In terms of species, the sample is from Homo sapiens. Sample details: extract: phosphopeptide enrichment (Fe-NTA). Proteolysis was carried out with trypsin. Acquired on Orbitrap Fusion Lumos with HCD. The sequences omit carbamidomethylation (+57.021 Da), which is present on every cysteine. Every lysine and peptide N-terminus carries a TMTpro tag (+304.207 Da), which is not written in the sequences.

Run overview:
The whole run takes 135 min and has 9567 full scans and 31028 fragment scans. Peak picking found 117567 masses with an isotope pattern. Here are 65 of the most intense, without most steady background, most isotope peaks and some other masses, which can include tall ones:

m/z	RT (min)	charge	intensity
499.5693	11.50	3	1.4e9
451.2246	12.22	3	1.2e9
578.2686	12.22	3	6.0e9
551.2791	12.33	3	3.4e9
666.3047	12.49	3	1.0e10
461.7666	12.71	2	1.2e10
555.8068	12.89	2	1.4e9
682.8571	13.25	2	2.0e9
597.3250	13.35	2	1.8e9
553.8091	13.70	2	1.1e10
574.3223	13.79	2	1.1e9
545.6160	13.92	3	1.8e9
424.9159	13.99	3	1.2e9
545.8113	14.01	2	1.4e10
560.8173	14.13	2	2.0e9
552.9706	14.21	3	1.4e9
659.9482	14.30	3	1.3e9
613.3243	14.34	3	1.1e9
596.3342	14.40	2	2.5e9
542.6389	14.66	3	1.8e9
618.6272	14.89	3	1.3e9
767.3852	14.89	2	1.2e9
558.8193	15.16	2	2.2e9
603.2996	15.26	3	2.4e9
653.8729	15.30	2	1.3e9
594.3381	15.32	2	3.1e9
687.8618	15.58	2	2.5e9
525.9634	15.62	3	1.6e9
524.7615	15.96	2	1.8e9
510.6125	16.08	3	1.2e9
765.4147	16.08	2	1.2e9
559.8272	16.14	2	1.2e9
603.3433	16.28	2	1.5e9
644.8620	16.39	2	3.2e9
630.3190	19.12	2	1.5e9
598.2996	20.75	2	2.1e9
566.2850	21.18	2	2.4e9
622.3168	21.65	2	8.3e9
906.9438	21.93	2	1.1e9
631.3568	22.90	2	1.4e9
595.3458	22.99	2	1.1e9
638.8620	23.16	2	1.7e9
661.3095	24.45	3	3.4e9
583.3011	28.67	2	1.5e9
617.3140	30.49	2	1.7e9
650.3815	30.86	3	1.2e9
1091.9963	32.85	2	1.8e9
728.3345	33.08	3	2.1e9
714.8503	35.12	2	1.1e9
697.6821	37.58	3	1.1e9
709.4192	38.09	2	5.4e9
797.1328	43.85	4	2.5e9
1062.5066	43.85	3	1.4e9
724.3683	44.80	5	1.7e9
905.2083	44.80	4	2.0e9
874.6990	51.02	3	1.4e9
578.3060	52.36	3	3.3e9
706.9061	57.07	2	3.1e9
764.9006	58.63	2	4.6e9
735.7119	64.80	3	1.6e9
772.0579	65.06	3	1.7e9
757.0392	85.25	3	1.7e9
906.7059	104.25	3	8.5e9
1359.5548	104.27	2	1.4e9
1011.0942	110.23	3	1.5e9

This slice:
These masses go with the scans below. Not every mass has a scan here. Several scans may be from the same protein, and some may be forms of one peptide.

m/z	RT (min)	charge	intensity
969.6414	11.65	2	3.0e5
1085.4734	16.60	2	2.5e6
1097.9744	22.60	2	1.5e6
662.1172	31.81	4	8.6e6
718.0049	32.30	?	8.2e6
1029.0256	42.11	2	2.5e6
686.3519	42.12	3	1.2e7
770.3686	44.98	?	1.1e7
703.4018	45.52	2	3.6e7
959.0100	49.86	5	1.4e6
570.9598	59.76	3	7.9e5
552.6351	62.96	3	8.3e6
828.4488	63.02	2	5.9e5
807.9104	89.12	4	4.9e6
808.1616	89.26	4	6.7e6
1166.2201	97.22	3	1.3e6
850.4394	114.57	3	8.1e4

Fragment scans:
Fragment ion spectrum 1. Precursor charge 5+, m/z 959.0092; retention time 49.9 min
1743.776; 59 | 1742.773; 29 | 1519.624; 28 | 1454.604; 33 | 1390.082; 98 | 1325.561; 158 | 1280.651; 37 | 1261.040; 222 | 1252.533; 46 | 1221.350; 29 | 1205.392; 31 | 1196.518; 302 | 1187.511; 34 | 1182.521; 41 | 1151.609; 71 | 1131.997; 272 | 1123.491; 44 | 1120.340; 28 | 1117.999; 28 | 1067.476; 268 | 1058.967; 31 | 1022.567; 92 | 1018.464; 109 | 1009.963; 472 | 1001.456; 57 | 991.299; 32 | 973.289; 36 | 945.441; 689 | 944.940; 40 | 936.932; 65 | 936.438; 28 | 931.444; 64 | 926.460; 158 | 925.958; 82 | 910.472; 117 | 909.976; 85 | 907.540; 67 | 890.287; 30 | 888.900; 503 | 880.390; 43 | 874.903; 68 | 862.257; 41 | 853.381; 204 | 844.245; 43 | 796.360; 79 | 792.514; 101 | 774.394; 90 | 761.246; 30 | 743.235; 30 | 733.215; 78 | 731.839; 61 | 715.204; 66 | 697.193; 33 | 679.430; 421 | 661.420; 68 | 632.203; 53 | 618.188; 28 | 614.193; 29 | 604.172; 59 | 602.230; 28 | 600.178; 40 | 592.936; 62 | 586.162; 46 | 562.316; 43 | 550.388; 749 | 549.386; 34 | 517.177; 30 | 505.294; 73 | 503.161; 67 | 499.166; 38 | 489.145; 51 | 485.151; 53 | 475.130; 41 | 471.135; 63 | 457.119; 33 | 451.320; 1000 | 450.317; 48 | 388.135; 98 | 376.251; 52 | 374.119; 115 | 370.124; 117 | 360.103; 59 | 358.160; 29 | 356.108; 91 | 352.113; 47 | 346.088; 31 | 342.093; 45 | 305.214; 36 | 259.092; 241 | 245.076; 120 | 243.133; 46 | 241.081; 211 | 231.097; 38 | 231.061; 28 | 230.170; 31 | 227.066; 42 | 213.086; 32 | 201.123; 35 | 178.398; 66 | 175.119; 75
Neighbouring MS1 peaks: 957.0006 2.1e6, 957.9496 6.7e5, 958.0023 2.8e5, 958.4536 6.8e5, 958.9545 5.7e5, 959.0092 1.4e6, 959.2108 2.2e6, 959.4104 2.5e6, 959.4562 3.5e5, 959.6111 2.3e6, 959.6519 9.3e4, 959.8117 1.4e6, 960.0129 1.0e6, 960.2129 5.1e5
Proposed peptide: unidentified

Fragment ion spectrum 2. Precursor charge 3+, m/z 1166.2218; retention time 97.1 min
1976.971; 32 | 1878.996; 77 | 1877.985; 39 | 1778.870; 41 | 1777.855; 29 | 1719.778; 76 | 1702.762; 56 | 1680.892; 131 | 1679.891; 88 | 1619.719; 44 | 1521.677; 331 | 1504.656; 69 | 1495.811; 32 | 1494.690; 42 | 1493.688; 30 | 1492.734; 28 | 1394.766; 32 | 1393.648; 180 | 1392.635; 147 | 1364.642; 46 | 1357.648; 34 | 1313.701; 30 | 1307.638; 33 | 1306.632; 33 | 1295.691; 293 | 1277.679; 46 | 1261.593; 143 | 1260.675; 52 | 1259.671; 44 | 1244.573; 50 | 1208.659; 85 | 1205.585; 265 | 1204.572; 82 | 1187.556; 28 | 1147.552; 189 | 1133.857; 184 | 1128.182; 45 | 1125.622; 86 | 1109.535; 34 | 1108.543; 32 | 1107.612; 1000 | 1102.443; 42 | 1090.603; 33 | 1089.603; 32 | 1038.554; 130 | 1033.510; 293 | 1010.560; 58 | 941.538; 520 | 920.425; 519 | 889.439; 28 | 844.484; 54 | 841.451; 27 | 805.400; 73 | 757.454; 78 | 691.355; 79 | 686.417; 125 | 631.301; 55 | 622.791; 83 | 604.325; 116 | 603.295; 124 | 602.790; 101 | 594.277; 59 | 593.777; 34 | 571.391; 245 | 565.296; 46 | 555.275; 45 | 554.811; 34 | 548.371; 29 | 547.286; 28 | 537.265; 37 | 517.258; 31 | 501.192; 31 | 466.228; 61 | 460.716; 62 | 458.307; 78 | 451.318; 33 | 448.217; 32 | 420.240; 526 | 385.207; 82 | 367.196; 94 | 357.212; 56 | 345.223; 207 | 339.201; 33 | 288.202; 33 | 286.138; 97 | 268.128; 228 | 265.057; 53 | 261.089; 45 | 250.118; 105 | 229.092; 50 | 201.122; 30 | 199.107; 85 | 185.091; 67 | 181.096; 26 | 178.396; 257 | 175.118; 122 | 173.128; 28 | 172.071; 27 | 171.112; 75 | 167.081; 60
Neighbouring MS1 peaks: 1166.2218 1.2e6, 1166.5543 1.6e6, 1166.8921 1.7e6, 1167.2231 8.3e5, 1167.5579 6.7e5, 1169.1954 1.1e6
Proposed peptide: DPSSNDINGGMEPTPSTVSTPS(ph)PSADLLGLR
Est. probability: 99%
Annotation:
- 167.08: PS-H2O internal
- 171.11: LG internal
- 172.07: NG internal
- 173.13: TV-CO internal
- 175.12: y1
- 181.10: PT-H2O internal
- 185.09: PS internal
- 199.11: PT internal
- 201.12: TV internal
- 229.09: NGG internal
- 261.09: ME internal
- 265.06: PS(ph) internal
- 268.13: TPS-H2O internal
- 286.14: TPS internal
- 288.20: y2
- 345.22: y3
- 385.21: PSTV internal
- 420.24: b1
- 458.31: y4
- 501.19: PSSND internal
- 571.39: y5
- 603.30: y11^2+
- 604.33: b3
- 686.42: y6
- 691.36: b4
- 757.45: y7
- 805.40: b5
- 844.48: y8
- 889.44: y17^2+
- 920.43: b6
- 941.54: y9
- 1010.56: y10-H3PO4
- 1033.51: b7
- 1107.61: y11-H3PO4
- 1108.54: y10
- 1147.55: b8
- 1187.56: b9-NH3
- 1204.57: b9
- 1205.59: y11
- 1208.66: y12-H3PO4
- 1244.57: b10-NH3
- 1261.59: b10
- 1295.69: y13-H3PO4
- 1306.63: y12
- 1307.64: y12 13C
- 1364.64: a11
- 1392.64: b11
- 1393.65: b11 13C
- 1394.77: y14-H3PO4
- 1492.73: y14
- 1493.69: a12
- 1494.69: a12 13C
- 1495.81: y15-H3PO4
- 1504.66: b12-NH3
- 1521.68: b12
- 1679.89: y17-H3PO4
- 1680.89: y17-H3PO4 13C
- 1702.76: b14-NH3
- 1719.78: b14
- 1777.86: y17
- 1778.87: y17 13C
- 1877.99: y19-H3PO4
- 1879.00: y19-H3PO4 13C

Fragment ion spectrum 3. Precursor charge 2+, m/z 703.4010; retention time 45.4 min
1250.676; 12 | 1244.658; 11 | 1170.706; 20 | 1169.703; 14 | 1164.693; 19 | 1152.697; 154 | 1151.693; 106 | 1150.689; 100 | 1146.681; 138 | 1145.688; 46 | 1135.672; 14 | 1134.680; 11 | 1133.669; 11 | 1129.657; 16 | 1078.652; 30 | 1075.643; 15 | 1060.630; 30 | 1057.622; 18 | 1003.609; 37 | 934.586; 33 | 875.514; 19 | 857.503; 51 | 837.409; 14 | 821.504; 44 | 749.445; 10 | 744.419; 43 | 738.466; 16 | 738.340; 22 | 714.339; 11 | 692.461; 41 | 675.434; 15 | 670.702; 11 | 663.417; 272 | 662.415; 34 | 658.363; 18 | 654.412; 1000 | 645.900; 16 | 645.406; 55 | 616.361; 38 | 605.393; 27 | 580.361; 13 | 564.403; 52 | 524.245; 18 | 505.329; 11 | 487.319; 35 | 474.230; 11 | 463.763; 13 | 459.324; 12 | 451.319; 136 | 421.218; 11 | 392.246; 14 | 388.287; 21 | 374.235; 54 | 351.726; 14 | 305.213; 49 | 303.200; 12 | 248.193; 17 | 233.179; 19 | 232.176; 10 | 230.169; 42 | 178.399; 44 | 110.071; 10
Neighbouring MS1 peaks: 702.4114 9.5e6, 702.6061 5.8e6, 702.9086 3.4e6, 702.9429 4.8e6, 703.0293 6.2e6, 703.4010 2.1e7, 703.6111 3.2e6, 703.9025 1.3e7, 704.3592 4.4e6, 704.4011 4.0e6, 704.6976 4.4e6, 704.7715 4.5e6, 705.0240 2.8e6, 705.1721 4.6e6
Proposed peptide: T(ph)VEGALK
Est. probability: 60%
Could also be: something else (40%)
Annotation:
- 305.21: intact tag
- 451.32: y1
- 487.32: b2-H3PO4
- 564.40: y2
- 616.36: b3-H3PO4
- 654.41: prec-H3PO4^2+
- 675.43: y4-NH3
- 692.46: y4
- 714.34: b3
- 744.42: b5-H3PO4
- 821.50: y5
- 857.50: b6-H3PO4

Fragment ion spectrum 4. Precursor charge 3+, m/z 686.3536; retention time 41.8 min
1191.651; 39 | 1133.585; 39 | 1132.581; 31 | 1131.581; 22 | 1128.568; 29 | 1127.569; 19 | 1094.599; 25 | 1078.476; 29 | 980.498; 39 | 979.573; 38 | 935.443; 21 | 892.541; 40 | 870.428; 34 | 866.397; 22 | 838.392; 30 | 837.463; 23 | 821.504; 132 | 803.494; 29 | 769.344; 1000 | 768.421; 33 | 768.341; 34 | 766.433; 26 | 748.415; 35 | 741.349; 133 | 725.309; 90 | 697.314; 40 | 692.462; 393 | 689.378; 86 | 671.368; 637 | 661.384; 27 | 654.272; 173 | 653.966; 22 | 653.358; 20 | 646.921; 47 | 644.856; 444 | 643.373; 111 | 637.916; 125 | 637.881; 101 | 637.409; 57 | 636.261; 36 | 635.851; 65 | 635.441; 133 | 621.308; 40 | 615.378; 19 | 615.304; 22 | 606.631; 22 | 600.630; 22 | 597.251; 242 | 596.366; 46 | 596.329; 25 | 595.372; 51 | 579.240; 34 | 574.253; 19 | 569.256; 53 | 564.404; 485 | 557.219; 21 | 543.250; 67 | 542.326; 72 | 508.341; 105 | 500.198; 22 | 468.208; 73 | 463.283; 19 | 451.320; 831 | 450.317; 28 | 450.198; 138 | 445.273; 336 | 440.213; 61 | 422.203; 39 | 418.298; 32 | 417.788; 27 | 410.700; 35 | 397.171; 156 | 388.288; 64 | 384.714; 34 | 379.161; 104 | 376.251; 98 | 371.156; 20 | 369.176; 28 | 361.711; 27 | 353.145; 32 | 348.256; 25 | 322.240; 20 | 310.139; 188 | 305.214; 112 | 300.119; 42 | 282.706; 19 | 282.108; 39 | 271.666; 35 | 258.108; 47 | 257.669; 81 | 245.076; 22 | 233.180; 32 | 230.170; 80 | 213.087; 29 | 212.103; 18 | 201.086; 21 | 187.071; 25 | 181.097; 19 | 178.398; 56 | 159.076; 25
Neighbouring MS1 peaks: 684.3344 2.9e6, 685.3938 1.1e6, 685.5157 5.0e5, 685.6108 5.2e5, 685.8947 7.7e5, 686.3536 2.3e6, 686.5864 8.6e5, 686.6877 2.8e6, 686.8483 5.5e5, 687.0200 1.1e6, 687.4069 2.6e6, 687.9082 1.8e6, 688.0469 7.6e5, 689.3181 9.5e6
Proposed peptide: AS(ph)PEPPDSAEGALK
Est. probability: 99%
Annotation:
- 159.08: SA internal
- 187.07: EG internal
- 201.09: AE internal
- 213.09: PD internal
- 258.11: AEG internal
- 282.11: PDS-H2O internal
- 282.71: y2^2+
- 300.12: PDS internal
- 305.21: intact tag
- 310.14: PPD internal
- 348.26: a1
- 371.16: PDSA internal
- 376.25: b1
- 397.17: PPDS internal
- 445.27: b2-H3PO4
- 451.32: y1
- 468.21: PPDSA internal
- 500.20: PDSAE internal
- 542.33: b3-H3PO4
- 543.25: b2
- 557.22: PDSAEG internal
- 564.40: y2
- 596.33: y9^2+
- 597.25: PPDSAE internal
- 635.44: y3
- 635.85: y10-H2O^2+
- 644.86: y10^2+
- 671.37: b4-H3PO4
- 692.46: y4
- 741.35: a4
- 768.42: b5-H3PO4
- 769.34: b4
- 803.49: y5-H2O
- 821.50: y5
- 866.40: b5
- 892.54: y6
- 979.57: y7
- 980.50: b7-H3PO4
- 1078.48: b7
- 1094.60: y8
- 1191.65: y9

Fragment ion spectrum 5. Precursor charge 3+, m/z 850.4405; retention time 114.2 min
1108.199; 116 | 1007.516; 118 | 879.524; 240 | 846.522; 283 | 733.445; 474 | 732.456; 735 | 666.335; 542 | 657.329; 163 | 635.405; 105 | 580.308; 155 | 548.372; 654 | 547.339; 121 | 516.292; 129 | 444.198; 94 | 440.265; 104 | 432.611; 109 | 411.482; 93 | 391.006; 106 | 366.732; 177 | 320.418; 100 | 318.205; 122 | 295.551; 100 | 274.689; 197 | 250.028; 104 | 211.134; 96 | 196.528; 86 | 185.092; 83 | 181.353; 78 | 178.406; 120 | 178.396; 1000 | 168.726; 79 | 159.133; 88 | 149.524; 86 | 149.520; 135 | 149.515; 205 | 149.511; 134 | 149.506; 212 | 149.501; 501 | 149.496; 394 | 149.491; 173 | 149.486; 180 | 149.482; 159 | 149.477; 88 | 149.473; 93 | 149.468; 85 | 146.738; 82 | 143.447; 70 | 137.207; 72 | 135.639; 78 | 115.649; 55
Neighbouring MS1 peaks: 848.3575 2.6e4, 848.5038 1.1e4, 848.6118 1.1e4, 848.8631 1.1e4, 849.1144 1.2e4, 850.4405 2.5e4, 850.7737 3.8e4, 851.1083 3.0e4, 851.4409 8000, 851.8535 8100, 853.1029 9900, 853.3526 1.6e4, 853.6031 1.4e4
Proposed peptide: LESVIS(ph)DEGDLQFPSPK
Est. probability: 90%
Annotation:
- 274.69: y2^2+
- 318.21: y3^2+
- 366.73: y4^2+
- 440.27: y5^2+
- 547.34: b2
- 548.37: y2
- 635.41: y3
- 732.46: y4
- 733.45: b4
- 846.52: b5
- 879.52: y5

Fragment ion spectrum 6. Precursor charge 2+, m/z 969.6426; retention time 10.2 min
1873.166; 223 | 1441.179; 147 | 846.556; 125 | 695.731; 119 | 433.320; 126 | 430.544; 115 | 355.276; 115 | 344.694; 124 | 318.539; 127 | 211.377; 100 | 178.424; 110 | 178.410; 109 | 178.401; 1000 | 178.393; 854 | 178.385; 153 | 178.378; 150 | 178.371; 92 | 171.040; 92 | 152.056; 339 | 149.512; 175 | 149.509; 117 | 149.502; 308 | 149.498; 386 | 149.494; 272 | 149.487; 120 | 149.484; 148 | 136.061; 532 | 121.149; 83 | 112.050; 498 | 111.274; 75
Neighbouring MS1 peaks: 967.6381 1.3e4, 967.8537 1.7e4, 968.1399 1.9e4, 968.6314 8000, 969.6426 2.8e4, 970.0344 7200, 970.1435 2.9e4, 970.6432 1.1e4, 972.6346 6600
Proposed peptide: no confident match

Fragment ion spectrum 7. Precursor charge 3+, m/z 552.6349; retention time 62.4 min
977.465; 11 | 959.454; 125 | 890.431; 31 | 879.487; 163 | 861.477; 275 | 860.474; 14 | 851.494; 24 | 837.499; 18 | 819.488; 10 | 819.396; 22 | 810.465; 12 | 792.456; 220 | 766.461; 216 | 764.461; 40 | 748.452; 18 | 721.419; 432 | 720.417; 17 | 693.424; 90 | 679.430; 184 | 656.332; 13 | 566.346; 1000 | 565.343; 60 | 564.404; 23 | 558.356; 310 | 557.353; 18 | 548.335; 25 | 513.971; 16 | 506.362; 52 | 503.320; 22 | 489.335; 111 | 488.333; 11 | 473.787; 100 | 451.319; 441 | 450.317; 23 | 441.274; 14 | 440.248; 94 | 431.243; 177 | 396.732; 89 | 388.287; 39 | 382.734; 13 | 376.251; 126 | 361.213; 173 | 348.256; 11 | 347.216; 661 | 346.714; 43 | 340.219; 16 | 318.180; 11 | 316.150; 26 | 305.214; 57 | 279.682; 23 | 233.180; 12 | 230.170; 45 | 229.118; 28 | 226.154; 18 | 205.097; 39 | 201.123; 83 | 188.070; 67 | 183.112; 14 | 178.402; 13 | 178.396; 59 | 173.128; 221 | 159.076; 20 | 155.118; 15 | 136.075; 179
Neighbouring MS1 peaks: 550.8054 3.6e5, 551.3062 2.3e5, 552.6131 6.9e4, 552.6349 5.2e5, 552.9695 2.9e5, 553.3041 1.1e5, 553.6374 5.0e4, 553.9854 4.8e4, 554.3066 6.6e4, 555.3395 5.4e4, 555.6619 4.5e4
Proposed peptide: ALS(ph)YASLDK
Est. probability: 99%
Annotation:
- 136.08: Y immonium
- 159.08: AS internal
- 173.13: SL-CO internal
- 183.11: SL-H2O internal
- 201.12: SL internal
- 229.12: LD internal
- 305.21: intact tag
- 316.15: SLD internal
- 340.22: y3^2+
- 348.26: a1
- 376.25: b1
- 451.32: y1
- 489.34: b2
- 548.34: y2-H2O
- 558.36: b3-H3PO4
- 566.35: y2
- 656.33: b3
- 679.43: y3
- 721.42: b4-H3PO4
- 748.45: y4-H2O
- 766.46: y4
- 792.46: b5-H3PO4
- 819.40: b4
- 819.49: y5-H2O
- 837.50: y5
- 879.49: b6-H3PO4
- 890.43: b5
- 959.45: b6-H2O
- 977.47: b6

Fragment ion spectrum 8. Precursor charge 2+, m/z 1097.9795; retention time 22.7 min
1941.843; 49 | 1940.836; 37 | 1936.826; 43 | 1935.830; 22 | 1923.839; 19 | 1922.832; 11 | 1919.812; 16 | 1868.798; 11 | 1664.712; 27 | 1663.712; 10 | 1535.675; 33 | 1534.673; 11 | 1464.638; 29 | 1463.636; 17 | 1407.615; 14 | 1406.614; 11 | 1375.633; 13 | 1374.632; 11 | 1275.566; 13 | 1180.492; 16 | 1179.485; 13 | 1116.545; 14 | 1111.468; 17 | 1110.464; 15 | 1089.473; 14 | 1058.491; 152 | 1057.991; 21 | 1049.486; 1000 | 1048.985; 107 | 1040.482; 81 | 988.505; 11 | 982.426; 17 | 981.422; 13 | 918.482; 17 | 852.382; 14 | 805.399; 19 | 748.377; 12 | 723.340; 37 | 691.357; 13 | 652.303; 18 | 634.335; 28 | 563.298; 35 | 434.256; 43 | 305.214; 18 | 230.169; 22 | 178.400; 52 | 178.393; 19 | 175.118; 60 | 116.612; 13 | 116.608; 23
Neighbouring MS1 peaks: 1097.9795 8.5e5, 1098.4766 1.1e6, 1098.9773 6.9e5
Proposed peptide: EEAGGGIS(ph)EEEAAQYDR
Est. probability: 99%
Annotation:
- 175.12: y1
- 305.21: intact tag
- 434.26: b1
- 563.30: b2
- 634.34: b3
- 652.30: y5
- 691.36: b4
- 723.34: y6
- 748.38: b5
- 805.40: b6
- 852.38: y7
- 918.48: b7
- 981.42: y8
- 1048.99: prec-H3PO4^2+
- 1110.46: y9
- 1111.47: y9 13C
- 1116.55: b9-H3PO4
- 1179.49: y10-H3PO4
- 1180.49: y10-H3PO4 13C
- 1374.63: b11-H3PO4
- 1375.63: b11-H3PO4 13C
- 1406.61: y13-H3PO4
- 1407.62: y13-H3PO4 13C
- 1463.64: y14-H3PO4
- 1464.64: y14-H3PO4 13C
- 1534.67: y15-H3PO4
- 1663.71: y16-H3PO4

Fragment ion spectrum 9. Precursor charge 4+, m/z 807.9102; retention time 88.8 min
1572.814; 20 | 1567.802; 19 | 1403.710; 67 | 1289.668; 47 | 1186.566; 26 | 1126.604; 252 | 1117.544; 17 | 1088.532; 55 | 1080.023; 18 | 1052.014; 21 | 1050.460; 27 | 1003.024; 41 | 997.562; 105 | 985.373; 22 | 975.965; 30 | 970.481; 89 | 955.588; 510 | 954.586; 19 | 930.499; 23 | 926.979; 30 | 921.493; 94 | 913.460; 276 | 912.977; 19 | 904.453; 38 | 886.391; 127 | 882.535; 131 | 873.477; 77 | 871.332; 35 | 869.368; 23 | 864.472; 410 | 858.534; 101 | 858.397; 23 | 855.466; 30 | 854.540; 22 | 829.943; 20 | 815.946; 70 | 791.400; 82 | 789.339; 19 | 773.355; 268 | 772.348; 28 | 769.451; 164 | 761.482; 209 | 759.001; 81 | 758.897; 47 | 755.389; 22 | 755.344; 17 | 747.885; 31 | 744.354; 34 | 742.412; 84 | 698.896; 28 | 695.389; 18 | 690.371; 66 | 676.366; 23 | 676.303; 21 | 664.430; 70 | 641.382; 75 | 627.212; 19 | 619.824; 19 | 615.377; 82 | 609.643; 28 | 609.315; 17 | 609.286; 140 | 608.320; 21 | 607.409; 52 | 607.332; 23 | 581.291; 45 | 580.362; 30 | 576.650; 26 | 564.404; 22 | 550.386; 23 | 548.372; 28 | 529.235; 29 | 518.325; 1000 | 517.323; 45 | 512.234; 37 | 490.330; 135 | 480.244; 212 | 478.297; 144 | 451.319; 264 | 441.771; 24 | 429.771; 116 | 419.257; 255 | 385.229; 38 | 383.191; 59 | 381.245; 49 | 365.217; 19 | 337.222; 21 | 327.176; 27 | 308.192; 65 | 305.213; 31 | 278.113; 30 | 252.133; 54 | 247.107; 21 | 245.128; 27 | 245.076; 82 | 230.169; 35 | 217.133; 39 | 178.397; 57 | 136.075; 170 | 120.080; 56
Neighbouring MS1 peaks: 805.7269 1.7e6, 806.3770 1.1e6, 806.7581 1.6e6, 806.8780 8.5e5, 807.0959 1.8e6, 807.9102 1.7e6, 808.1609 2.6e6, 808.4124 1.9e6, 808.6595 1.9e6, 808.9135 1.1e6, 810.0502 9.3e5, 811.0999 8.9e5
Proposed peptide: NVPPGLDEYNPFSDSRT(ph)PPPGGVK
Est. probability: 60%
Could also be: NVPPGLDEYNPFSDS(ph)RTPPPGGVK (40%)
Positional isomers that this scan does not fully resolve.
Annotation (top candidate):
- 120.08: F immonium
- 136.08: Y immonium
- 217.13: PF-CO internal
- 245.08: DE internal
- 245.13: PF internal
- 252.13: PPG internal
- 278.11: YN internal
- 305.21: intact tag
- 365.22: PPGL internal
- 381.25: y5^2+
- 383.19: PGLD internal
- 419.26: b1
- 429.77: y6^2+
- 451.32: y1
- 478.30: y7^2+
- 480.24: PPGLD internal
- 490.33: a2
- 512.23: PGLDE internal
- 518.33: b2
- 550.39: y2
- 607.41: y3
- 609.29: PPGLDE internal
- 609.32: y14^3+
- 615.38: b3
- 641.38: y10-H3PO4^2+
- 664.43: y4
- 690.37: y10^2+
- 698.90: y11-H3PO4^2+
- 742.41: y12-H3PO4^2+
- 747.89: y11^2+
- 761.48: y5
- 769.45: b5
- 791.40: y12^2+
- 815.95: y13-H3PO4^2+
- 854.54: a6
- 858.53: y6
- 864.47: y14-H3PO4^2+
- 882.54: b6
- 913.46: y14^2+
- 921.49: y15-H3PO4^2+
- 955.59: y7
- 970.48: y15^2+
- 997.56: b7
- 1003.02: y16-H3PO4^2+
- 1052.01: y16^2+
- 1088.53: b17-H3PO4^2+
- 1126.60: b8
- 1289.67: b9
- 1403.71: b10

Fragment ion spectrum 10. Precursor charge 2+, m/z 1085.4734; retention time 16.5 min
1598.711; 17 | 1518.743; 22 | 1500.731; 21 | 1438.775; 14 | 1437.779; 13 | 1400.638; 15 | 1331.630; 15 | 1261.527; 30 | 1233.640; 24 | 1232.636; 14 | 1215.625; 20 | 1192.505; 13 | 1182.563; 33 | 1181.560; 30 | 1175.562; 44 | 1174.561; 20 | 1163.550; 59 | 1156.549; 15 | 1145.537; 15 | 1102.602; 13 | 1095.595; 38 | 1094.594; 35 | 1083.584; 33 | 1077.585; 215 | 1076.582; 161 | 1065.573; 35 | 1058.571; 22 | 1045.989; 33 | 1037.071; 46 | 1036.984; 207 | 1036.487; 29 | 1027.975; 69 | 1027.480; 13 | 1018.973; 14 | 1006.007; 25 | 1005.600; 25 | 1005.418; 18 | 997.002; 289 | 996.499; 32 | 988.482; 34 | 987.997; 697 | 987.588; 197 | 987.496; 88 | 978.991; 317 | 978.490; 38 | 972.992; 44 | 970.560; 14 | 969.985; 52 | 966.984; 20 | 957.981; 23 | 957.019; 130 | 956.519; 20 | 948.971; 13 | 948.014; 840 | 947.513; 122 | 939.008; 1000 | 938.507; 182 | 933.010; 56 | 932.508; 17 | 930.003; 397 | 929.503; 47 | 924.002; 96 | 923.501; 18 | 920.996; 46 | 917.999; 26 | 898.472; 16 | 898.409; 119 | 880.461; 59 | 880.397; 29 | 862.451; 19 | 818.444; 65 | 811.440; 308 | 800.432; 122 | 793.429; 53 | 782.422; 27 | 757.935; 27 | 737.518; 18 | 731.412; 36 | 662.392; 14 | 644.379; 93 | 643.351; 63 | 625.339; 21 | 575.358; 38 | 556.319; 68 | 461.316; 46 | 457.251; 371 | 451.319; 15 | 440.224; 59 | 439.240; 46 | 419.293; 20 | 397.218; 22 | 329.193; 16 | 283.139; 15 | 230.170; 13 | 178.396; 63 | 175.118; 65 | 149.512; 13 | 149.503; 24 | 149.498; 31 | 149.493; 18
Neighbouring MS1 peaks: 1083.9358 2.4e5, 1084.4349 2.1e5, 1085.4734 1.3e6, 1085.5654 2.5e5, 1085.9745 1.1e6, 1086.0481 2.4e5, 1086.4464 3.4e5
Proposed peptide: RNSS(ph)S(ph)PVS(ph)PASVPGQR
Est. probability: 70%
Could also be: RNS(ph)SS(ph)PVS(ph)PASVPGQR (20%)
Positional isomers that this scan does not fully resolve.
Annotation (top candidate):
- 175.12: y1
- 283.14: PGQ internal
- 397.22: y8-H2O^2+
- 439.24: y4-H2O
- 440.22: y4-NH3
- 457.25: y4
- 461.32: b1
- 556.32: y5
- 575.36: b2
- 625.34: y6-H2O
- 643.35: y6
- 644.38: b3-H2O
- 662.39: b3
- 731.41: b4-H3PO4
- 793.43: y8-H2O
- 811.44: y8
- 880.46: y9-H3PO4
- 898.41: b5-H3PO4
- 1036.49: prec-H3PO4^2+
- 1076.58: y11-H3PO4
- 1077.59: y11-H3PO4 13C
- 1156.55: y11-H2O
- 1174.56: y11
- 1192.51: b7
- 1261.53: b8-H3PO4

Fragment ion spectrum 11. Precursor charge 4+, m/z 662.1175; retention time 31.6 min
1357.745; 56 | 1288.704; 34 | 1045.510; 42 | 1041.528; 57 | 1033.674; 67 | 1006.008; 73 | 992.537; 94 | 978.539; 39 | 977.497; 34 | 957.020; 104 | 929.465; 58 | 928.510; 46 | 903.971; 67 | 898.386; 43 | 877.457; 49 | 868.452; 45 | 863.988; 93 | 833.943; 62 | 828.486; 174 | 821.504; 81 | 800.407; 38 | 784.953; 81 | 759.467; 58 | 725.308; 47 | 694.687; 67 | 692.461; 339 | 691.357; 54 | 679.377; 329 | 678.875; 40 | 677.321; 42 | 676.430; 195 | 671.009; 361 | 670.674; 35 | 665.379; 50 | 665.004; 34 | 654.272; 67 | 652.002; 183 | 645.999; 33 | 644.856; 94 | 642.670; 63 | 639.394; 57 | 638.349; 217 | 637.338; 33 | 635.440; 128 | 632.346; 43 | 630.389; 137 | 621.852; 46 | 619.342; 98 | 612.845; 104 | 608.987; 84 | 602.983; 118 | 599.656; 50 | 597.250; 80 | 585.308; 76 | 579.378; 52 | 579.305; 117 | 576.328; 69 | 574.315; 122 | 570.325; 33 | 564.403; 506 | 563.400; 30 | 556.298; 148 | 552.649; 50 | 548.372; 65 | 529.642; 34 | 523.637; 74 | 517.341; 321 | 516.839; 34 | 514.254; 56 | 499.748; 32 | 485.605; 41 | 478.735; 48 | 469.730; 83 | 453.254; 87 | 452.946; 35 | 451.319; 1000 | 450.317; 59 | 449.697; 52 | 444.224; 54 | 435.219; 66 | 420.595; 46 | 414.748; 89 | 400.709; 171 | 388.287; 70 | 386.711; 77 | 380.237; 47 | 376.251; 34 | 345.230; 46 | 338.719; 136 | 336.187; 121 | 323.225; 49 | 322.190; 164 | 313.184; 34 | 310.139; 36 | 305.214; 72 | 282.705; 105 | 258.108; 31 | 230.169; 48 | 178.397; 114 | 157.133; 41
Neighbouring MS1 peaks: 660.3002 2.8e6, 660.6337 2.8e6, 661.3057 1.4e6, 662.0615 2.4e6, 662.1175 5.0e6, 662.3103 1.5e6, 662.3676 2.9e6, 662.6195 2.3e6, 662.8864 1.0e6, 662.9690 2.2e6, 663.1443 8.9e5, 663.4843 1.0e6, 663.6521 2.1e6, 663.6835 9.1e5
Relative to scan 4, this peptide measures about 588.40 Da heavier. The peaks in common include that scan's y1, y2, y2^2+, y3, y4, y5 and y10^2+. Shifted by that mass: scan 4's b4 to 1357.75 (b6 here).
Proposed peptide: RKAS(ph)PEPPDSAEGALK
Est. probability: 99%
Annotation:
- 258.11: AEG internal
- 282.71: y2^2+
- 305.21: intact tag
- 310.14: PPD internal
- 451.32: y1
- 453.25: b6^3+
- 485.61: b7^3+
- 517.34: b4-H3PO4^2+
- 556.30: b9^3+
- 564.40: y2
- 585.31: b10^3+
- 597.25: PPDSAE internal
- 608.99: b11^3+
- 630.39: b6-H3PO4^2+
- 635.44: y3
- 644.86: y10^2+
- 652.00: b12^3+
- 671.01: b13^3+
- 679.38: b6^2+
- 692.46: y4
- 694.69: b14^3+
- 784.95: b9-H3PO4^2+
- 821.50: y5
- 833.94: b9^2+
- 863.99: b11-H3PO4^2+
- 868.45: b10-H2O^2+
- 877.46: b10^2+
- 903.97: b11-H2O^2+
- 928.51: b12-H3PO4^2+
- 957.02: b13-H3PO4^2+
- 977.50: b12^2+
- 992.54: b14-H3PO4^2+
- 1006.01: b13^2+
- 1033.67: b4-H3PO4
- 1041.53: b14^2+
- 1288.70: y10
- 1357.75: b6

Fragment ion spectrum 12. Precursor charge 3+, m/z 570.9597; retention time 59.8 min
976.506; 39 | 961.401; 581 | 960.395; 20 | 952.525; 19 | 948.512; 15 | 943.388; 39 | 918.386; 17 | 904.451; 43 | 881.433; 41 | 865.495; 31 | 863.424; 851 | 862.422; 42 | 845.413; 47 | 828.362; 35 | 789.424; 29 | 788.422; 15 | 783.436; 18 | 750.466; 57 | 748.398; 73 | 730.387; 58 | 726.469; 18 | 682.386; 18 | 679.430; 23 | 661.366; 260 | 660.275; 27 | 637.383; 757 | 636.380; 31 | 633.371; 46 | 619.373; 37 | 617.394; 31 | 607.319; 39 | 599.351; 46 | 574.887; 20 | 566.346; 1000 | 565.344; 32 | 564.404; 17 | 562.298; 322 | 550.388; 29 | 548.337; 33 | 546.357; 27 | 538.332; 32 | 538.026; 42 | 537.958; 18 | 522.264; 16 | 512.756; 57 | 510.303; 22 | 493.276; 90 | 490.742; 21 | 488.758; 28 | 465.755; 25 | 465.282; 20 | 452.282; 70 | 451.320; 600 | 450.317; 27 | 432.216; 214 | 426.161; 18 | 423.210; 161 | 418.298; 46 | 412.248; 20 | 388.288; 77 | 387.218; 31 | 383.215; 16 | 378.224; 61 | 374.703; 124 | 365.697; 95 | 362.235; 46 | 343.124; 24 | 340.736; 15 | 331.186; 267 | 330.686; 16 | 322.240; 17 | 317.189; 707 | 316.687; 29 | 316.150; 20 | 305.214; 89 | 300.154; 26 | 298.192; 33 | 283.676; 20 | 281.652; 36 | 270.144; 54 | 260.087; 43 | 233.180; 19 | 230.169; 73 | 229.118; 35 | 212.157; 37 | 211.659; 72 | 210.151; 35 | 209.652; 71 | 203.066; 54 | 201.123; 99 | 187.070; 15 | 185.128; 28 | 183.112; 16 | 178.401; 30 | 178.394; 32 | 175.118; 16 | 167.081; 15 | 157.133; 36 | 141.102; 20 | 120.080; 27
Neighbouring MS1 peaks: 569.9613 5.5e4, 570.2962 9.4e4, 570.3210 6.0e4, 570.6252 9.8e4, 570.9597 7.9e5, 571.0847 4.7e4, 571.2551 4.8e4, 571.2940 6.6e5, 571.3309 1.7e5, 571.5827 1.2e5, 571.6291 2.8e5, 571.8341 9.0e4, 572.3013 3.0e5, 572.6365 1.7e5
Proposed peptide: GMS(ph)VSDLADK
Est. probability: 99%
Annotation:
- 157.13: LA-CO internal
- 185.13: LA internal
- 187.07: AD internal
- 201.12: DL-CO internal
- 203.07: SD internal
- 229.12: DL internal
- 283.68: y2^2+
- 300.15: DLA internal
- 305.21: intact tag
- 316.15: SDL internal
- 362.24: b1
- 451.32: y1
- 465.28: a2
- 493.28: b2
- 548.34: y2-H2O
- 562.30: b3-H3PO4
- 566.35: y2
- 619.37: y3-H2O
- 637.38: y3
- 660.28: b3
- 661.37: b4-H3PO4
- 748.40: b5-H3PO4
- 750.47: y4
- 828.36: b5-H2O
- 863.42: b6-H3PO4
- 865.50: y5
- 943.39: b6-H2O
- 952.53: y6
- 961.40: b6
- 976.51: b7-H3PO4

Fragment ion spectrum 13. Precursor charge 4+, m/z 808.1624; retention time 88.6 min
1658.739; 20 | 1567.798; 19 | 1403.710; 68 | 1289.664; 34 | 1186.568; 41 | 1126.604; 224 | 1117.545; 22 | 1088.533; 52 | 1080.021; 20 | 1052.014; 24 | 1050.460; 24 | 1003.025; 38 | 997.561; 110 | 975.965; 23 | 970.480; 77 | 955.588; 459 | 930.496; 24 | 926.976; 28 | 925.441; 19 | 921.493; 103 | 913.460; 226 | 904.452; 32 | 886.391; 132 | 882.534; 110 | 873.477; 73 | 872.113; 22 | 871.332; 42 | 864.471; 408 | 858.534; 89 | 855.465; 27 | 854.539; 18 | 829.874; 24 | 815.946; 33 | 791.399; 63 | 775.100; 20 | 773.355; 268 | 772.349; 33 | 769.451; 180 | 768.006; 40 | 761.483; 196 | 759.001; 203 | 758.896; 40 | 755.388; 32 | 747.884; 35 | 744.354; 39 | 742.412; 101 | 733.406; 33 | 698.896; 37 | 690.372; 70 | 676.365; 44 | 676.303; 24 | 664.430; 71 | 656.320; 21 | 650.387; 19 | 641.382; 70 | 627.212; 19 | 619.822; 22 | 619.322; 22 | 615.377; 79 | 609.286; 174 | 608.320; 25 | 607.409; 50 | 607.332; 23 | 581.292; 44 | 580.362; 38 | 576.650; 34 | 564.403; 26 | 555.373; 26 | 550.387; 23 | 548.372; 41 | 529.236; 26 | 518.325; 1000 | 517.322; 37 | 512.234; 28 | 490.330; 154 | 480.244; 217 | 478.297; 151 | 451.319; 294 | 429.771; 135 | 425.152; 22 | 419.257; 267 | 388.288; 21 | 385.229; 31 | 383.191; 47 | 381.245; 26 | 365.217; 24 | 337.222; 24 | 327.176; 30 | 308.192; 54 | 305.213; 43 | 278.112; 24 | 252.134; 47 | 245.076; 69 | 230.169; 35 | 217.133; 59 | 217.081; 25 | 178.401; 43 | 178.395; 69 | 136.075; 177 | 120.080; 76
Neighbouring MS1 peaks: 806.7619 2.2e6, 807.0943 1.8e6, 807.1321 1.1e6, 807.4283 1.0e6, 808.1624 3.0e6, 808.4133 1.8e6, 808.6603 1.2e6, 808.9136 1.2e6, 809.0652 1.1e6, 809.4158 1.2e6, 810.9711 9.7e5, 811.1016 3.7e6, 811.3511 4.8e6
Proposed peptide: NVPPGLDEYNPFSDSRT(ph)PPPGGVK as its M+1 isotope
Est. probability: 60%
Could also be: NVPPGLDEYNPFSDS(ph)RTPPPGGVK as its M+1 isotope (40%)
Positional isomers that this scan does not fully resolve.
Annotation (top candidate):
- 120.08: F immonium
- 136.08: Y immonium
- 217.08: DE-CO internal
- 245.08: DE internal
- 252.13: PPG internal
- 278.11: YN internal
- 305.21: intact tag
- 365.22: PPGL internal
- 381.25: y5^2+
- 383.19: PGLD internal
- 419.26: b1
- 425.15: SRT(ph) internal
- 429.77: y6^2+
- 451.32: y1
- 478.30: y7^2+
- 480.24: PPGLD internal
- 490.33: a2
- 512.23: PGLDE internal
- 518.33: b2
- 550.39: y2
- 607.41: y3
- 609.29: PPGLDE internal
- 615.38: b3
- 641.38: y10-H3PO4^2+
- 664.43: y4
- 690.37: y10^2+
- 698.90: y11-H3PO4^2+
- 742.41: y12-H3PO4^2+
- 747.88: y11^2+
- 761.48: y5
- 769.45: b5
- 791.40: y12^2+
- 815.95: y13-H3PO4^2+
- 854.54: a6
- 858.53: y6
- 864.47: y14-H3PO4^2+
- 882.53: b6
- 913.46: y14^2+
- 921.49: y15-H3PO4^2+
- 955.59: y7
- 970.48: y15^2+
- 997.56: b7
- 1003.03: y16-H3PO4^2+
- 1052.01: y16^2+
- 1088.53: b17-H3PO4^2+
- 1126.60: b8
- 1289.66: b9
- 1403.71: b10

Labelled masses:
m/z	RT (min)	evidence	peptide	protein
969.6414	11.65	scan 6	unlabelled	-
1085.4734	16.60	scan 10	RNSS(ph)S(ph)PVS(ph)PASVPGQR (site uncertain)	IRF2BPL
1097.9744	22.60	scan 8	EEAGGGIS(ph)EEEAAQYDR	SAE1
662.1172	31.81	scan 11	RKAS(ph)PEPPDSAEGALK	IRF2BPL
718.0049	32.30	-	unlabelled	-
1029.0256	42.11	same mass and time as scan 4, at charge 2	AS(ph)PEPPDSAEGALK	IRF2BPL
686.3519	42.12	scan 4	AS(ph)PEPPDSAEGALK	IRF2BPL
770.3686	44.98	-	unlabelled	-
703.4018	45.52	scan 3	T(ph)VEGALK (uncertain)	IMMT, if the peptide is right
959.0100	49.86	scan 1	unlabelled	-
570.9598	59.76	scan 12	GMS(ph)VSDLADK	IMMT
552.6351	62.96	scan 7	ALS(ph)YASLDK	RICTOR
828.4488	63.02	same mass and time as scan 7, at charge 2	ALS(ph)YASLDK	RICTOR
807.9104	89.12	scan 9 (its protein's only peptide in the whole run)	NVPPGLDEYNPFSDSRT(ph)PPPGGVK (site uncertain)	SCAMP1 (rests on one peptide)
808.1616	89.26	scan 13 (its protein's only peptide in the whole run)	NVPPGLDEYNPFSDSRT(ph)PPPGGVK as its M+1 isotope (site uncertain)	SCAMP1 (rests on one peptide)
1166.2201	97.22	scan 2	DPSSNDINGGMEPTPSTVSTPS(ph)PSADLLGLR	AP2A1
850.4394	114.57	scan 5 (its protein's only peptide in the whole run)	LESVIS(ph)DEGDLQFPSPK	MYO9A (rests on one peptide)

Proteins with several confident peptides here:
- Scans 4, 10 and 11: 3 peptides of Probable E3 ubiquitin-protein ligase IRF2BPL (IRF2BPL, Q9H1B7). These scans cover residues 544-559 and 655-670 of its 796 residues.